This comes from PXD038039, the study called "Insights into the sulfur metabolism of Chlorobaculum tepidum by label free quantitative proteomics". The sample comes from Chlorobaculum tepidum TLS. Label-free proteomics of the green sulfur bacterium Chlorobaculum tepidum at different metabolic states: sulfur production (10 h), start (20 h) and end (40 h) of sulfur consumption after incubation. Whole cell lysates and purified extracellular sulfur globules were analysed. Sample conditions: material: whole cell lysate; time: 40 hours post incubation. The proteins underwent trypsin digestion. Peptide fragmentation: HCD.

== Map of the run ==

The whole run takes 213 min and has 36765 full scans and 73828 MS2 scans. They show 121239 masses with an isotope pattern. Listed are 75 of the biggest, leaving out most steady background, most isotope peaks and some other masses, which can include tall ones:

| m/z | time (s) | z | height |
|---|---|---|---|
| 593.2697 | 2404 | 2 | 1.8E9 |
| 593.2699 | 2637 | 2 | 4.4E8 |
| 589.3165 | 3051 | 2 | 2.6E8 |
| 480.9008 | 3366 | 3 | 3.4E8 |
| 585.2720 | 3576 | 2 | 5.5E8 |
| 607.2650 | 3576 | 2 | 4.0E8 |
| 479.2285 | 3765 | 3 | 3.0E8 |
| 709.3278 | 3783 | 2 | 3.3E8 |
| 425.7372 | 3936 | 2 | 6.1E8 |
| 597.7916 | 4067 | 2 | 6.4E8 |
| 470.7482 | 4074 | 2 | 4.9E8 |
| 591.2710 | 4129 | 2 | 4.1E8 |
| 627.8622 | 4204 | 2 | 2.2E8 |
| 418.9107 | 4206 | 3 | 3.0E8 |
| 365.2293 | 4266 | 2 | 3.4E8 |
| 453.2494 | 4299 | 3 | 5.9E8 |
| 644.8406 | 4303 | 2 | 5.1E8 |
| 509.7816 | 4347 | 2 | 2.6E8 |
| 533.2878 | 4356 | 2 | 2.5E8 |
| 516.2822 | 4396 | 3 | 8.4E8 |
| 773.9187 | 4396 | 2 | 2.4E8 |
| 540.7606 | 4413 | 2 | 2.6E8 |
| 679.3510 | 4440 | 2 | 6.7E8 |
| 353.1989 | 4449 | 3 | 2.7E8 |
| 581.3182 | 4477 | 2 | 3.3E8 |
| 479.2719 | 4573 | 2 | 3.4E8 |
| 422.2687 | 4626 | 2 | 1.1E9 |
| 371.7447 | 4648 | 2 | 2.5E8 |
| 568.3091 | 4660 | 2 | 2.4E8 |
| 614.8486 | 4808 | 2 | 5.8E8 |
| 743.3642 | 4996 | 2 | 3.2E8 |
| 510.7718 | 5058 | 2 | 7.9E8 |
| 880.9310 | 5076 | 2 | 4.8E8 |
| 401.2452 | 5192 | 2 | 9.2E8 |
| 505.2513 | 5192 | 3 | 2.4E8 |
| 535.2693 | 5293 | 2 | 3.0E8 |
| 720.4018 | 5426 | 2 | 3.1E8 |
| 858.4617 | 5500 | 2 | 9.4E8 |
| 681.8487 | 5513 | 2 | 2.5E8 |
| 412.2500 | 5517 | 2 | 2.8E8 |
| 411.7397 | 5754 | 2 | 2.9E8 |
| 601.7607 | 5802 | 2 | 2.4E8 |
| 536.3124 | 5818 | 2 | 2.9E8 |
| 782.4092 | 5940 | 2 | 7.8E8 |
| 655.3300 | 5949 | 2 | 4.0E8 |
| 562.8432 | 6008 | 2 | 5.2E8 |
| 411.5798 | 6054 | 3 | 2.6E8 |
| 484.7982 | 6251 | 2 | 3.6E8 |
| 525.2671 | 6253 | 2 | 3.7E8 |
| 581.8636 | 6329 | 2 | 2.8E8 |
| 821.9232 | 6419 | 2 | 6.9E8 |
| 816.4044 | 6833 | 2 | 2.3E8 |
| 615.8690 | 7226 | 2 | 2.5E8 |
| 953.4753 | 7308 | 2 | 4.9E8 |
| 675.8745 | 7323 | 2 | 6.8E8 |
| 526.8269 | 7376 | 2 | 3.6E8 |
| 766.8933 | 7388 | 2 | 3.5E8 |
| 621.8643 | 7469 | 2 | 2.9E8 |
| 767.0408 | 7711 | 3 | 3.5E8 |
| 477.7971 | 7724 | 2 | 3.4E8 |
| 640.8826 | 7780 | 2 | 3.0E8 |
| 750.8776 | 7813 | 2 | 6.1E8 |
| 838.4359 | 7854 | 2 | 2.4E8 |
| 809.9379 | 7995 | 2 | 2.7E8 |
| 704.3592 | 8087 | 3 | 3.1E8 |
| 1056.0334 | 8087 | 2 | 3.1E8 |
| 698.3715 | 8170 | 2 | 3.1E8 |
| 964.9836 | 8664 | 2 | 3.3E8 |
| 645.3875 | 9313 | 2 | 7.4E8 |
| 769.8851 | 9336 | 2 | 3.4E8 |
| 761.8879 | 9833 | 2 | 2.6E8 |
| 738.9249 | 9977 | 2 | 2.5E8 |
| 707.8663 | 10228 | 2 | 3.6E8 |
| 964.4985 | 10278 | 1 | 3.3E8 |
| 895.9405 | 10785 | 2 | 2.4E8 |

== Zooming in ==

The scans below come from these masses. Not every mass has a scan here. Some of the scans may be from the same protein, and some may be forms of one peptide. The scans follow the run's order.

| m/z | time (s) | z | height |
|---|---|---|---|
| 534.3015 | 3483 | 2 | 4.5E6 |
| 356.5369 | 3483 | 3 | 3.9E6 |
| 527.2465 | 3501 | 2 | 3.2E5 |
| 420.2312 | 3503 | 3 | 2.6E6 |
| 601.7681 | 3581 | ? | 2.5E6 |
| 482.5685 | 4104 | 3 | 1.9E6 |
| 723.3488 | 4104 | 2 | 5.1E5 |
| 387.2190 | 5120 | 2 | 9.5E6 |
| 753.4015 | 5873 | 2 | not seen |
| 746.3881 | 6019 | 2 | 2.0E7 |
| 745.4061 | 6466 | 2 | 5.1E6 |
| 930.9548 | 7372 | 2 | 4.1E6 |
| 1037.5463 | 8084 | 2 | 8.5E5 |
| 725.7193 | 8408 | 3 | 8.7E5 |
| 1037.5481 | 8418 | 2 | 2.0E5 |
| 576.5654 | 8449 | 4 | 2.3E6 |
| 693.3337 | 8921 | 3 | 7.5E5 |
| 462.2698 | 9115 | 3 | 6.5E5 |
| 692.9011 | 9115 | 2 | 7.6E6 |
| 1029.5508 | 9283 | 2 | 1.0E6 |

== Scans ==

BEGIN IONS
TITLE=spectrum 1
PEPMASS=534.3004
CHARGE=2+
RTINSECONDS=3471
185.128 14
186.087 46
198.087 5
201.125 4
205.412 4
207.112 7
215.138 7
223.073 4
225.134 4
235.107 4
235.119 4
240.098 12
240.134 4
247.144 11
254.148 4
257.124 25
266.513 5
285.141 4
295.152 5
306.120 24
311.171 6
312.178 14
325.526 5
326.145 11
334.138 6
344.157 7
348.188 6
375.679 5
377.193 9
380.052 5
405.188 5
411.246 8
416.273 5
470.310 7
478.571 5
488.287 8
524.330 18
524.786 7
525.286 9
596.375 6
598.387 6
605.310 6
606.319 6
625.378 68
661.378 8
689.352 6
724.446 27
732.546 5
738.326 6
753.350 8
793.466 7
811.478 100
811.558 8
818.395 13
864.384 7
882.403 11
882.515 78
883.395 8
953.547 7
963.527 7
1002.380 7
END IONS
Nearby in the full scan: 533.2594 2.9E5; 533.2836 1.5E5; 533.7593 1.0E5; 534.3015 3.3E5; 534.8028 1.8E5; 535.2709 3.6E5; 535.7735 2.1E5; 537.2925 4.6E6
Best hit: NAASVTLVHR 0.99
Source protein: Ferredoxin--NADP reductase (CT1512, Q8KCB2)
Assignments: 312.18 = y2, 411.25 = y3, 524.33 = y4, 625.38 = y5, 724.45 = y6, 811.48 = y7, 882.52 = y8, 953.55 = y9, 186.09 = b2, 257.12 = b3, 344.16 = b4, 295.15 = y2-17, 793.47 = y7-18, 240.10 = b3-17, 326.15 = b4-18, 201.13 = internal-VT, 215.14 = internal-TL

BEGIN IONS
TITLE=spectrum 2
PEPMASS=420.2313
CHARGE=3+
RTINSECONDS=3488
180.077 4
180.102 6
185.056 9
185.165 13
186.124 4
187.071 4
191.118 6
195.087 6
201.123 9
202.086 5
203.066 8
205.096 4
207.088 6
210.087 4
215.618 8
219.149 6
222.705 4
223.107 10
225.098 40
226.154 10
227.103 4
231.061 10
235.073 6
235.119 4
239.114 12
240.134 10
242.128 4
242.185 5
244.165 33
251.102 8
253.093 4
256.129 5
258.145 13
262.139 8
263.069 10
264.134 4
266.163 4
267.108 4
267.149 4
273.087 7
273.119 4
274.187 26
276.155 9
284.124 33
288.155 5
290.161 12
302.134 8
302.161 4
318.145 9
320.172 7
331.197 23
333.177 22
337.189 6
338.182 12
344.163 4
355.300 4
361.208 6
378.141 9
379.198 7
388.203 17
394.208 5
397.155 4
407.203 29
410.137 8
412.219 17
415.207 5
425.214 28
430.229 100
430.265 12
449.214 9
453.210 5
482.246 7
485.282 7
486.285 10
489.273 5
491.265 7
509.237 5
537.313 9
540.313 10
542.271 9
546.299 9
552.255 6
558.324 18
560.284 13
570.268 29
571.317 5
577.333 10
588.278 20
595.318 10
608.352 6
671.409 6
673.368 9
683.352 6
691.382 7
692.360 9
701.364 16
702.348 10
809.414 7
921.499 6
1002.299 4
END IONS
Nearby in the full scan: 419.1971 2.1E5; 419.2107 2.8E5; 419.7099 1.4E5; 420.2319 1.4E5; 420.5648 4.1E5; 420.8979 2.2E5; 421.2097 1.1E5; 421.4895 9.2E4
Best hit: HSLSYIKPGEK 0.99
Source protein: Ferredoxin--NADP reductase (CT1512, Q8KCB2)
Assignments: 276.16 = y2, 333.18 = y3, 430.23 = y4, 215.62 = y4^2+, 558.32 = y5, 671.41 = y6, 921.50 = y8, 225.10 = b2, 338.18 = b3, 425.21 = b4, 588.28 = b5, 701.36 = b6, 258.15 = y2-18, 412.22 = y4-18, 540.31 = y5-18, 207.09 = b2-18, 320.17 = b3-18, 407.20 = b4-18, 570.27 = b5-18, 683.35 = b6-18, 560.28 = a5, 673.37 = a6, 284.12 = internal-PGE, 288.16 = internal-SLS

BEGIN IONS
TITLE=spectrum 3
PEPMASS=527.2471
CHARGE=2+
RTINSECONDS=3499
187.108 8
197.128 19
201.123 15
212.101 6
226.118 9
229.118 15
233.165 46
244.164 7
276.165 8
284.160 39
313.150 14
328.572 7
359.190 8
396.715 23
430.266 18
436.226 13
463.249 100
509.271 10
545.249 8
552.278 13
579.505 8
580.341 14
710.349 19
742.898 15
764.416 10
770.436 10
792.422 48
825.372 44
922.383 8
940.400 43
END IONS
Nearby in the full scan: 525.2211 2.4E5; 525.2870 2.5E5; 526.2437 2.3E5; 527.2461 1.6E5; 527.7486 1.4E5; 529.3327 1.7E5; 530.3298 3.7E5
Best hit: LDDGTFETR 0.99
Source protein: Ferredoxin--NADP reductase (CT1512, Q8KCB2)
Assignments: 276.17 = y2, 552.28 = y4, 710.35 = y6, 825.37 = y7, 940.40 = y8, 229.12 = b2, 922.38 = y8-18, 201.12 = a2

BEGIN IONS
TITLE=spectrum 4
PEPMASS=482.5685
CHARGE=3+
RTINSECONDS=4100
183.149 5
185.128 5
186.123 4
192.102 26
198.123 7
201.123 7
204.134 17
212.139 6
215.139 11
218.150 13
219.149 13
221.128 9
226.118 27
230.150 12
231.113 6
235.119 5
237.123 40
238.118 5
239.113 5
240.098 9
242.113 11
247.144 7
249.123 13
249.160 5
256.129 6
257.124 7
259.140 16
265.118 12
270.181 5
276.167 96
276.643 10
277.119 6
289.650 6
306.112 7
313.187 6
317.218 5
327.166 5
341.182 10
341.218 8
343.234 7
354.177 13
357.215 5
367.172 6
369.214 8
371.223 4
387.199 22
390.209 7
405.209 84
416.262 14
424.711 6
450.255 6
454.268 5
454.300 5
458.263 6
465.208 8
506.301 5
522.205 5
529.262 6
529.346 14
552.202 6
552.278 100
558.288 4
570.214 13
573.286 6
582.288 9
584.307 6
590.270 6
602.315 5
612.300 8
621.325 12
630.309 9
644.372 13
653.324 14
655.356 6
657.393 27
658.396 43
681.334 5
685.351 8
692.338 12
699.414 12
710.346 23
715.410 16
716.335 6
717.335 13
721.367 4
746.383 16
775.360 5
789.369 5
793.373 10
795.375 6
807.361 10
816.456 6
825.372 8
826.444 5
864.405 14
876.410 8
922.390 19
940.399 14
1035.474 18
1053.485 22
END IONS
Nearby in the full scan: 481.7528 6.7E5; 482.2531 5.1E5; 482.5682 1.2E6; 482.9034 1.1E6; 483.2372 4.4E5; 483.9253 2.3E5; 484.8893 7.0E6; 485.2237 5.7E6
Compared with scan 3, the neutral mass is about 392.20 Da heavier. Shared peaks include that scan's y2, y4, y6, y7 and y8. Shifted by that mass: that scan's b2 to 621.33 (b5 here).
Best hit: YTKLDDGTFETR 0.99
Source protein: Ferredoxin--NADP reductase (CT1512, Q8KCB2)
Assignments: 276.17 = y2, 405.21 = y3, 552.28 = y4, 276.64 = y4^2+, 653.32 = y5, 327.17 = y5^2+, 710.35 = y6, 825.37 = y7, 940.40 = y8, 1053.49 = y9, 265.12 = b2, 506.30 = b4, 621.33 = b5, 793.37 = b7, 259.14 = y2-17, 387.20 = y3-18, 692.34 = y6-18, 807.36 = y7-18, 922.39 = y8-18, 1035.47 = y9-18, 582.29 = y10-18^2+, 775.36 = b7-18, 876.41 = b8-18, 237.12 = a2, 212.14 = internal-TK-18, 221.13 = internal-TF-28, 230.15 = internal-TK, 231.11 = internal-TF-18, 249.12 = internal-TF, 277.12 = internal-FE, 343.23 = internal-TKL, 357.22 = internal-KLD, 458.26 = internal-TKLD

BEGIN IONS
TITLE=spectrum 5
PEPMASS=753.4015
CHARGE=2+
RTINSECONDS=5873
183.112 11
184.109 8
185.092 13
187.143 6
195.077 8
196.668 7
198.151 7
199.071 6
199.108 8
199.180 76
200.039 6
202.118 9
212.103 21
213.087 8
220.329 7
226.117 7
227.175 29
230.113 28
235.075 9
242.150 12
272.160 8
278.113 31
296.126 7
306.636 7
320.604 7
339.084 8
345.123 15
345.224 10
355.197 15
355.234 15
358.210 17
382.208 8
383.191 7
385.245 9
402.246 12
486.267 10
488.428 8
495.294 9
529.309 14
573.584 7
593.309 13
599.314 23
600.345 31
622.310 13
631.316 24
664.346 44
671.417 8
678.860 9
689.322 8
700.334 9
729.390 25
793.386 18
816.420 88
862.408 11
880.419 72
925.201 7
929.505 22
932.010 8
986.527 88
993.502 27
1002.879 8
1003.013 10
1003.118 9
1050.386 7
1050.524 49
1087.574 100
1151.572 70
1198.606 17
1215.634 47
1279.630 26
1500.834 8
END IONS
Best hit: IIQTGLSEATM(ox)AVR 0.99
Source protein: Ferredoxin--NADP reductase (CT1512, Q8KCB2)
Assignments: 345.22 = y3, 593.31 = y5, 664.35 = y6, 793.39 = y7, 880.42 = y8, 993.50 = y9, 1050.52 = y10, 1151.57 = y11, 1279.63 = y12, 227.18 = b2, 355.23 = b3, 529.31 = y5-64, 600.35 = y6-64, 729.39 = y7-64, 816.42 = y8-64, 862.41 = y8-18, 929.51 = y9-64, 986.53 = y10-64, 1087.57 = y11-64, 1215.63 = y12-64, 631.32 = y12-18^2+, 495.29 = b5-18, 199.18 = a2, 272.16 = internal-TGL

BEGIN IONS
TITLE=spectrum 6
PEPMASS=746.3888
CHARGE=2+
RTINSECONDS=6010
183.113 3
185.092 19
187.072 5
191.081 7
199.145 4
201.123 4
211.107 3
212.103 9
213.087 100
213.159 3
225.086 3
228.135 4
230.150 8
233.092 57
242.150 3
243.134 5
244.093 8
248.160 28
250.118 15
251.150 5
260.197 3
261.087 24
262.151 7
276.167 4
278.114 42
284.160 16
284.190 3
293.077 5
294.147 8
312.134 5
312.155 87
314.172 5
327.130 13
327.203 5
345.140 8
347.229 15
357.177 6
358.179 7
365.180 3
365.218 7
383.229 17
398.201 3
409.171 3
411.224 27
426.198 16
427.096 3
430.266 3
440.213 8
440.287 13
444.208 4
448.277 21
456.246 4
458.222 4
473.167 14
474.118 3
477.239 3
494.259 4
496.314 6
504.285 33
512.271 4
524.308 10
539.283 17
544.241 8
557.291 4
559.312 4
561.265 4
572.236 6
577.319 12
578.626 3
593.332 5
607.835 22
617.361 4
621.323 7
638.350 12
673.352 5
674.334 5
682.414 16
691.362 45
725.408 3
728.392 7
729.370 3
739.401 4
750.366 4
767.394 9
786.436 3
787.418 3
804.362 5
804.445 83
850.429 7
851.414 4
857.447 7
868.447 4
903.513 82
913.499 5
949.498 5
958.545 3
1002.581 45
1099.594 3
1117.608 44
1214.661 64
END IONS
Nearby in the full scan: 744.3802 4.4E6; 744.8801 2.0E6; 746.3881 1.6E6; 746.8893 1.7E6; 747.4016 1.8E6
Best hit: YNPDVVLNETVTK 0.99
Source protein: Ferredoxin--NADP reductase (CT1512, Q8KCB2)
Assignments: 248.16 = y2, 347.23 = y3, 448.28 = y4, 577.32 = y5, 691.36 = y6, 804.45 = y7, 903.51 = y8, 1002.58 = y9, 1117.61 = y10, 559.31 = y10^2+, 1214.66 = y11, 607.84 = y11^2+, 278.11 = b2, 230.15 = y2-18, 430.27 = y4-18, 673.35 = y6-18, 674.33 = y6-17, 786.44 = y7-18, 787.42 = y7-17, 1099.59 = y10-18, 261.09 = b2-17, 473.17 = b4-17, 572.24 = b5-17, 250.12 = a2, 183.11 = internal-TV-18, 185.09 = internal-PD-28, 199.15 = internal-VV, 201.12 = internal-TV, 212.10 = internal-NP, 213.09 = internal-PD, 213.16 = internal-VL, 228.14 = internal-LN, 244.09 = internal-NE, 312.16 = internal-PDV, 314.17 = internal-DVV, 327.13 = internal-NPD, 327.20 = internal-VLN, 345.14 = internal-NET, 357.18 = internal-LNE, 411.22 = internal-PDVV, 426.20 = internal-NPDV, 444.21 = internal-NETV, 456.25 = internal-VLNE, 458.22 = internal-LNET, 524.31 = internal-PDVVL, 638.35 = internal-PDVVLN

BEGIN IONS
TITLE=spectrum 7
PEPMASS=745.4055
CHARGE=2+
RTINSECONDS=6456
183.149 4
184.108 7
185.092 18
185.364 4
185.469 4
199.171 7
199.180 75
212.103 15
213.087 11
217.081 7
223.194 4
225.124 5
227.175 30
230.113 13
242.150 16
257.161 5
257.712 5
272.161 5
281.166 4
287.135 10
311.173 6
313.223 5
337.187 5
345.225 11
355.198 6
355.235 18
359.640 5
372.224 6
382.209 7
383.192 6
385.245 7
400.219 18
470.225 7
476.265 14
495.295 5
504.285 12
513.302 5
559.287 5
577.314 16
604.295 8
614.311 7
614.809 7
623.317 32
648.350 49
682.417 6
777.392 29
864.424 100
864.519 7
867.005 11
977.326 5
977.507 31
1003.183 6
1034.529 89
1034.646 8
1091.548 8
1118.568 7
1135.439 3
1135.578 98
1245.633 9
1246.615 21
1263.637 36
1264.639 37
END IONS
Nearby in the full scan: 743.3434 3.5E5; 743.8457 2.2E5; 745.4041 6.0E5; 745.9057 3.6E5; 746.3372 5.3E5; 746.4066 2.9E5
Against scan 5, the neutral mass is about 15.99 Da lighter. Shared peaks include scan 5's b2, b3 and y3. Shifted by that mass: scan 5's y5 to 577.31, y6 to 648.35, y7 to 777.39, y8 to 864.42, y9 to 977.51.
Best hit: IIQTGLSEATMAVR 0.99
Source protein: Ferredoxin--NADP reductase (CT1512, Q8KCB2)
Assignments: 345.23 = y3, 476.27 = y4, 577.31 = y5, 648.35 = y6, 777.39 = y7, 864.42 = y8, 977.51 = y9, 1034.53 = y10, 1135.58 = y11, 1263.64 = y12, 227.18 = b2, 355.24 = b3, 513.30 = b5, 257.16 = y2-17, 559.29 = y11-18^2+, 1245.63 = y12-18, 1246.62 = y12-17, 623.32 = y12-18^2+, 495.30 = b5-18, 199.18 = a2, 212.10 = internal-QT-18, 217.08 = internal-SE, 230.11 = internal-QT, 242.15 = internal-IQ, 272.16 = internal-TGL, 287.14 = internal-QTG, 400.22 = internal-IQTG, 1264.64 = y12 M+1

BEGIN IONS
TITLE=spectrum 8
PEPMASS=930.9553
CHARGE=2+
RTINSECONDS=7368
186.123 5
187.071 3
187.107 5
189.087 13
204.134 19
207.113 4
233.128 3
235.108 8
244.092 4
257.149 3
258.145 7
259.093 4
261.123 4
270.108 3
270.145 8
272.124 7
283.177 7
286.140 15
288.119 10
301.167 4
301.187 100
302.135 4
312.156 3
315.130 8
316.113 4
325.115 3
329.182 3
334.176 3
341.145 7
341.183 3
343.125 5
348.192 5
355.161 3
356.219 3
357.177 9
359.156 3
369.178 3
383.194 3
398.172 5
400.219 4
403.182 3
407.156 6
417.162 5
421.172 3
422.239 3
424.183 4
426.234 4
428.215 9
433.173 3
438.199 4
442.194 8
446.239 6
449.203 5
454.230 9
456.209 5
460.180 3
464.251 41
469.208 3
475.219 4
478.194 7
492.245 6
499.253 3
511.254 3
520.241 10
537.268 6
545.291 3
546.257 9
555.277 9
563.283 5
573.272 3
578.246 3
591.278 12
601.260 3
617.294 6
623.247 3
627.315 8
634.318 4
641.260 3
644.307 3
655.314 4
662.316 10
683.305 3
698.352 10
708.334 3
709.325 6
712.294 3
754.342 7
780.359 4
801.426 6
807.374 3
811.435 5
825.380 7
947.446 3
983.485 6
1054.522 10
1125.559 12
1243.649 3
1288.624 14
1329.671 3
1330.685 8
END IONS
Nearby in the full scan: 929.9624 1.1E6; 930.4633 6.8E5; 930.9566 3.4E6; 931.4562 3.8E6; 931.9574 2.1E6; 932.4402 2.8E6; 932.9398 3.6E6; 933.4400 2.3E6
Best hit: TSVDGLYAAGDIAYYPGK 0.99
Source protein: Ferredoxin--NADP reductase (CT1512, Q8KCB2)
Assignments: 204.13 = y2, 301.19 = y3, 464.25 = y4, 627.32 = y5, 698.35 = y6, 811.44 = y7, 983.49 = y9, 492.25 = y9^2+, 1054.52 = y10, 1125.56 = y11, 563.28 = y11^2+, 1288.62 = y12, 189.09 = b2, 403.18 = b4, 186.12 = y2-18, 187.11 = y2-17, 283.18 = y3-18, 446.24 = y4-18, 270.15 = b3-18, 442.19 = b5-18, 555.28 = b6-18, 207.11 = internal-YA-28, 233.13 = internal-YP-28, 235.11 = internal-YA, 244.09 = internal-AGD, 261.12 = internal-YP, 272.12 = internal-VDG, 286.14 = internal-DGL, 302.14 = internal-SVD, 315.13 = internal-AAGD, 334.18 = internal-GLY, 348.19 = internal-LYA, 357.18 = internal-AGDI, 359.16 = internal-SVDG, 398.17 = internal-AYY, 424.18 = internal-YYP, 449.20 = internal-DGLY, 511.25 = internal-IAYY
Probable second peptide in the scan: TGEELSAEQIHELFQK, charge 2, m/z 929.96; its peaks: 288.12 = b3, 417.16 = b4, 422.24 = y3, 801.43 = y6

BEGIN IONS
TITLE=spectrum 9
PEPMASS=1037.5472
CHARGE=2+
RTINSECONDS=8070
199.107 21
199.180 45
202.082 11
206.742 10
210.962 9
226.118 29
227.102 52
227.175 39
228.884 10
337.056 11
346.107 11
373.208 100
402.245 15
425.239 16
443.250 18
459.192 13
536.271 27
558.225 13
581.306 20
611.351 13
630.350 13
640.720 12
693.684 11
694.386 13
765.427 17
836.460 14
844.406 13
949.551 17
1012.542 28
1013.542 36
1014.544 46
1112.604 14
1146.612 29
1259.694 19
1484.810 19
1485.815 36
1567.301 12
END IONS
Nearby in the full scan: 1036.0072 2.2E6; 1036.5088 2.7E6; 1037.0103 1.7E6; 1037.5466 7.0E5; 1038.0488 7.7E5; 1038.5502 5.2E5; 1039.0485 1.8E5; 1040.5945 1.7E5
Best hit: IIESM(ox)PQLGGQLAALYPEK 0.90
Source protein: Ferredoxin--NADP reductase (CT1512, Q8KCB2)
Assignments: 373.21 = y3, 536.27 = y4, 1146.61 = y11, 1259.69 = y12, 630.35 = y12^2+, 694.39 = y13^2+, 1484.81 = y14, 227.18 = b2, 443.25 = b4, 425.24 = b4-18, 199.18 = a2, 199.11 = internal-PE-28, 226.12 = internal-PQ, 227.10 = internal-PE, 581.31 = internal-PQLGGQ

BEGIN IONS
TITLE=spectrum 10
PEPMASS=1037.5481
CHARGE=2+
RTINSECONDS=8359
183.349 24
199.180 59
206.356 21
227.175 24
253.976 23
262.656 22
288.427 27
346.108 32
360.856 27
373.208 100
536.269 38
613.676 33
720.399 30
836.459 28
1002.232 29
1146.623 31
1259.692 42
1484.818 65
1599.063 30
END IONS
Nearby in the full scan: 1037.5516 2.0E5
Same precursor as scan 9, but 5 min later. Recurring here: scan 9's b2, y3, y4, y11, y12 and y14.
Best hit: IIESM(ox)PQLGGQLAALYPEK 0.90
Source protein: Ferredoxin--NADP reductase (CT1512, Q8KCB2)
Assignments: 373.21 = y3, 536.27 = y4, 720.40 = y6, 1146.62 = y11, 1259.69 = y12, 1484.82 = y14, 227.18 = b2, 199.18 = a2

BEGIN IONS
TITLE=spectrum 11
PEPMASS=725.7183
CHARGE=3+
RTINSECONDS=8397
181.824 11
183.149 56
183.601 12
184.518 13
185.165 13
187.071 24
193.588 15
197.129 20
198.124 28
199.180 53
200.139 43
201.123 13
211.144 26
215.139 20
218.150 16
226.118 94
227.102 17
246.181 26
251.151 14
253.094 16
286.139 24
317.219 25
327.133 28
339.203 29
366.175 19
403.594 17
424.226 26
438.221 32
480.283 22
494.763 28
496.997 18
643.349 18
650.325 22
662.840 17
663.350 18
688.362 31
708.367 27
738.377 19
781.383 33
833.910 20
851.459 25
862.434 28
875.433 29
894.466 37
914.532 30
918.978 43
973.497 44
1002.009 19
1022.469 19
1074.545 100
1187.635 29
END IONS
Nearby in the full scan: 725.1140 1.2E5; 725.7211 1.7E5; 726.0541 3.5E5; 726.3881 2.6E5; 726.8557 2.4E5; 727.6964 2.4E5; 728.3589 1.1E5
Best hit: LPQLGNIDHLTGSSVYYAVK 0.99
Source protein: Ferredoxin--NADP reductase (CT1512, Q8KCB2)
Assignments: 246.18 = y2, 317.22 = y3, 480.28 = y4, 643.35 = y5, 973.50 = y9, 1074.55 = y10, 1187.64 = y11, 662.84 = y12^2+, 862.43 = y16^2+, 918.98 = y17^2+, 211.14 = b2, 339.20 = b3, 851.46 = b8, 494.76 = b9^2+, 708.37 = b14-18^2+, 183.15 = a2, 197.13 = internal-LT-18, 198.12 = internal-PQ-28, 215.14 = internal-LT, 226.12 = internal-PQ, 251.15 = internal-HL, 253.09 = internal-DH, 327.13 = internal-YY, 366.18 = internal-IDH

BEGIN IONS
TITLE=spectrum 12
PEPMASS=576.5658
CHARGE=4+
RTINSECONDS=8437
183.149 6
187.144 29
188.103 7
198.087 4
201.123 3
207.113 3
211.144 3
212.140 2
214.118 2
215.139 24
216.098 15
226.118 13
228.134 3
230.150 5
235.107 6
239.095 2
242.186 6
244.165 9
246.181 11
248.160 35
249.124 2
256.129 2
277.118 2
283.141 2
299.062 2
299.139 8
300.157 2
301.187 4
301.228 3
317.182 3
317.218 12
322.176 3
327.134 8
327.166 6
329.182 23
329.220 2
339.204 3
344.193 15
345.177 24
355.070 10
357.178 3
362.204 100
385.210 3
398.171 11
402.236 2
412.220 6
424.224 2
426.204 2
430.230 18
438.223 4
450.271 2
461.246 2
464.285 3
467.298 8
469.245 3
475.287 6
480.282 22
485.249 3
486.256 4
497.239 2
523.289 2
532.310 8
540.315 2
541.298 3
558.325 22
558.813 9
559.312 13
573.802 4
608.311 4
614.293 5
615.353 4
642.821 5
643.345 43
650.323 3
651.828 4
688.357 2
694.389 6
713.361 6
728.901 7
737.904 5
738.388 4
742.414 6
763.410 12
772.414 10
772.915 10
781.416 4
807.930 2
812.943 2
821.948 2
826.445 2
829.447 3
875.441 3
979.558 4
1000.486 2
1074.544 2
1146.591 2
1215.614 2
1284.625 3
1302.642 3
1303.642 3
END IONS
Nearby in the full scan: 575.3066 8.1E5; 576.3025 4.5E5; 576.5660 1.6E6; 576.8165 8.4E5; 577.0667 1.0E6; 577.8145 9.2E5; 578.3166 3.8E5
Compared with scan 11, this peptide measures about 128.10 Da heavier. The peaks in common include that scan's y2, y3, y4, y5 and y10. Moved by the same mass, divided by the ion's charge: that scan's b3 to 467.30 (b4 here), b8 to 979.56 (b9 here), b9^2+ to 558.81 (b10^2+ here).
Best hit: KLPQLGNIDHLTGSSVYYAVK 0.99
Source protein: Ferredoxin--NADP reductase (CT1512, Q8KCB2)
Assignments: 246.18 = y2, 317.22 = y3, 480.28 = y4, 643.35 = y5, 322.18 = y5^2+, 742.41 = y6, 829.45 = y7, 1074.54 = y10, 242.19 = b2, 467.30 = b4, 979.56 = b9, 558.81 = b10^2+, 615.35 = b11^2+, 694.39 = b13^2+, 737.90 = b14^2+, 781.42 = b15^2+, 450.27 = b4-17, 728.90 = b14-18^2+, 772.41 = b15-18^2+, 821.95 = b16-18^2+, 339.20 = internal-LPQ, 398.17 = internal-YYA, 426.20 = internal-VYY, 497.24 = internal-VYYA, 559.31 = b10^2+ M+1, 772.92 = b15-18^2+ M+1

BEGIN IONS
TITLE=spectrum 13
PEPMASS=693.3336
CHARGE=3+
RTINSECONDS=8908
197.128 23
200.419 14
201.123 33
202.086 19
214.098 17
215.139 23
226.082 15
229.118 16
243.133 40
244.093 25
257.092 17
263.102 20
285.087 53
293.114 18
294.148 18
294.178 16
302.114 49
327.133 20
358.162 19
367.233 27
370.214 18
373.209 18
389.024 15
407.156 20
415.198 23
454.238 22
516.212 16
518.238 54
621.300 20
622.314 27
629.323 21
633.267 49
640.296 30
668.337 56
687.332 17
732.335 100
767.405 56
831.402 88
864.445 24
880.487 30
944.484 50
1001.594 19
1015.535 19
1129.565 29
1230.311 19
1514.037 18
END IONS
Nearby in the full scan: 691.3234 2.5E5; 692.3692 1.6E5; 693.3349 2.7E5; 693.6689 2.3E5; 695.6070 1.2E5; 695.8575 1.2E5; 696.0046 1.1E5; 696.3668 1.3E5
Best hit: WDLELYENALVVDSHM(ox)K 0.99
Source protein: Ferredoxin--NADP reductase (CT1512, Q8KCB2)
Assignments: 294.15 = y2, 518.24 = y4, 633.27 = y5, 732.34 = y6, 831.40 = y7, 944.48 = y8, 1129.57 = y10, 302.11 = b2, 415.20 = b3, 454.24 = y4-64, 668.34 = y6-64, 358.16 = y6-17^2+, 767.41 = y7-64, 880.49 = y8-64, 621.30 = y11-17^2+, 687.33 = precursor-18^3+, 407.16 = internal-YEN

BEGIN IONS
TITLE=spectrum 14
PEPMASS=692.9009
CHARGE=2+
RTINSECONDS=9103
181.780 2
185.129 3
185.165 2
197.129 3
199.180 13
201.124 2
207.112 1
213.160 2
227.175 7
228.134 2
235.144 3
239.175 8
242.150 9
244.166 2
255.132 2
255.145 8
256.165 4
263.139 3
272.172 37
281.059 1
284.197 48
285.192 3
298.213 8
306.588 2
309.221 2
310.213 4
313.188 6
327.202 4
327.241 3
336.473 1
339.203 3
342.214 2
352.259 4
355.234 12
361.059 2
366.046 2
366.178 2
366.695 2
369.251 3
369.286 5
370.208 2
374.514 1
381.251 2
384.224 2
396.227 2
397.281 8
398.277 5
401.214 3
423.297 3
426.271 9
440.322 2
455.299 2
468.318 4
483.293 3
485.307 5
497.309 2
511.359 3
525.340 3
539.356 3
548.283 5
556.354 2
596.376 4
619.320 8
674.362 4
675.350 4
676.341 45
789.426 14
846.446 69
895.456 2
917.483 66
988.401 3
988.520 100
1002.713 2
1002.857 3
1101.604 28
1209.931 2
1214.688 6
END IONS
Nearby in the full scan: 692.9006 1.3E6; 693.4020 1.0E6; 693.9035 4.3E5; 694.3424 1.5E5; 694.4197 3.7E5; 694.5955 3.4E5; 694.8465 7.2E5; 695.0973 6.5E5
Best hit: AVLIAAGLGAFEPR 0.99
Source protein: Ferredoxin--NADP reductase (CT1512, Q8KCB2)
Assignments: 272.17 = y2, 401.21 = y3, 548.28 = y4, 619.32 = y5, 676.34 = y6, 789.43 = y7, 846.45 = y8, 917.48 = y9, 988.52 = y10, 1101.60 = y11, 1214.69 = y12, 284.20 = b3, 397.28 = b4, 468.32 = b5, 539.36 = b6, 596.38 = b7, 255.15 = y2-17, 369.29 = a4, 440.32 = a5, 511.36 = a6, 185.13 = internal-IA, 185.17 = internal-VL-28, 199.18 = internal-LI-28, 213.16 = internal-VL, 227.18 = internal-LI, 228.13 = internal-GLG, 242.15 = internal-AGL, 256.17 = internal-IAA, 298.21 = internal-LIA, 313.19 = internal-IAAG, 369.25 = internal-LIAA

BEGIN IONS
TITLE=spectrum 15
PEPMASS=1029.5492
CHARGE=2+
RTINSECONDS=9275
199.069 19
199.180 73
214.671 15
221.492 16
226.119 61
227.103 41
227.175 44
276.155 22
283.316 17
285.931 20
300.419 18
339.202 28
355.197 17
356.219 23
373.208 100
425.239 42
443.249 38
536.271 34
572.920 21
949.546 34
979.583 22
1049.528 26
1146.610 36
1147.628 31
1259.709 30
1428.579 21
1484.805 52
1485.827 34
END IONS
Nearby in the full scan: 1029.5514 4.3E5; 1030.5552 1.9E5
Compared with scan 9, this peptide measures about 16.00 Da lighter. The peaks in common include scan 9's b2, b4, y3, y4, y11, y12 and y14.
Best hit: IIESMPQLGGQLAALYPEK 0.99
Source protein: Ferredoxin--NADP reductase (CT1512, Q8KCB2)
Assignments: 276.16 = y2, 373.21 = y3, 536.27 = y4, 1146.61 = y11, 1259.71 = y12, 1484.81 = y14, 227.18 = b2, 356.22 = b3, 443.25 = b4, 355.20 = y3-18, 425.24 = b4-18, 199.18 = a2, 226.12 = internal-PQ, 227.10 = internal-PE, 339.20 = internal-PQL

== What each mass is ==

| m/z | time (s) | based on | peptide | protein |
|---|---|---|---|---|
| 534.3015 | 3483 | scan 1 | NAASVTLVHR | CT1512 |
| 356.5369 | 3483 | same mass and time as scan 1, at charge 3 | NAASVTLVHR | CT1512 |
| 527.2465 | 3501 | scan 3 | LDDGTFETR | CT1512 |
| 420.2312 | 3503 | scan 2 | HSLSYIKPGEK | CT1512 |
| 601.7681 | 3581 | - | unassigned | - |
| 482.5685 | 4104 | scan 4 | YTKLDDGTFETR | CT1512 |
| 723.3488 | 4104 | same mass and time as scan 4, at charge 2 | YTKLDDGTFETR | CT1512 |
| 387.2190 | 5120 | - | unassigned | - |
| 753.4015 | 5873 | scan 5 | IIQTGLSEATM(ox)AVR | CT1512 |
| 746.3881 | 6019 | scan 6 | YNPDVVLNETVTK | CT1512 |
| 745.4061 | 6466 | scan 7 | IIQTGLSEATMAVR | CT1512 |
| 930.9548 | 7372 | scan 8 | TSVDGLYAAGDIAYYPGK | CT1512 |
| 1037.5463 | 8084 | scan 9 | IIESM(ox)PQLGGQLAALYPEK | CT1512 |
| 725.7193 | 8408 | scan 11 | LPQLGNIDHLTGSSVYYAVK | CT1512 |
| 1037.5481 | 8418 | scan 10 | IIESM(ox)PQLGGQLAALYPEK | CT1512 |
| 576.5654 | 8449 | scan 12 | KLPQLGNIDHLTGSSVYYAVK | CT1512 |
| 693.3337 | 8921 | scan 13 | WDLELYENALVVDSHM(ox)K | CT1512 |
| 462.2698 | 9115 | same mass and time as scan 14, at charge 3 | AVLIAAGLGAFEPR | CT1512 |
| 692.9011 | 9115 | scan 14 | AVLIAAGLGAFEPR | CT1512 |
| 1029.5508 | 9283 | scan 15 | IIESMPQLGGQLAALYPEK | CT1512 |

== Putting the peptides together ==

- Scans 1, 2, 3, 4, 5, 6, 7, 8, 9, 10, 11, 12, 13, 14 and 15: 12 peptides of Ferredoxin--NADP reductase (CT1512, Q8KCB2). These scans cover residues 42-60, 87-111, 122-156, 185-194, 271-305 and 308-332 of its 360 residues.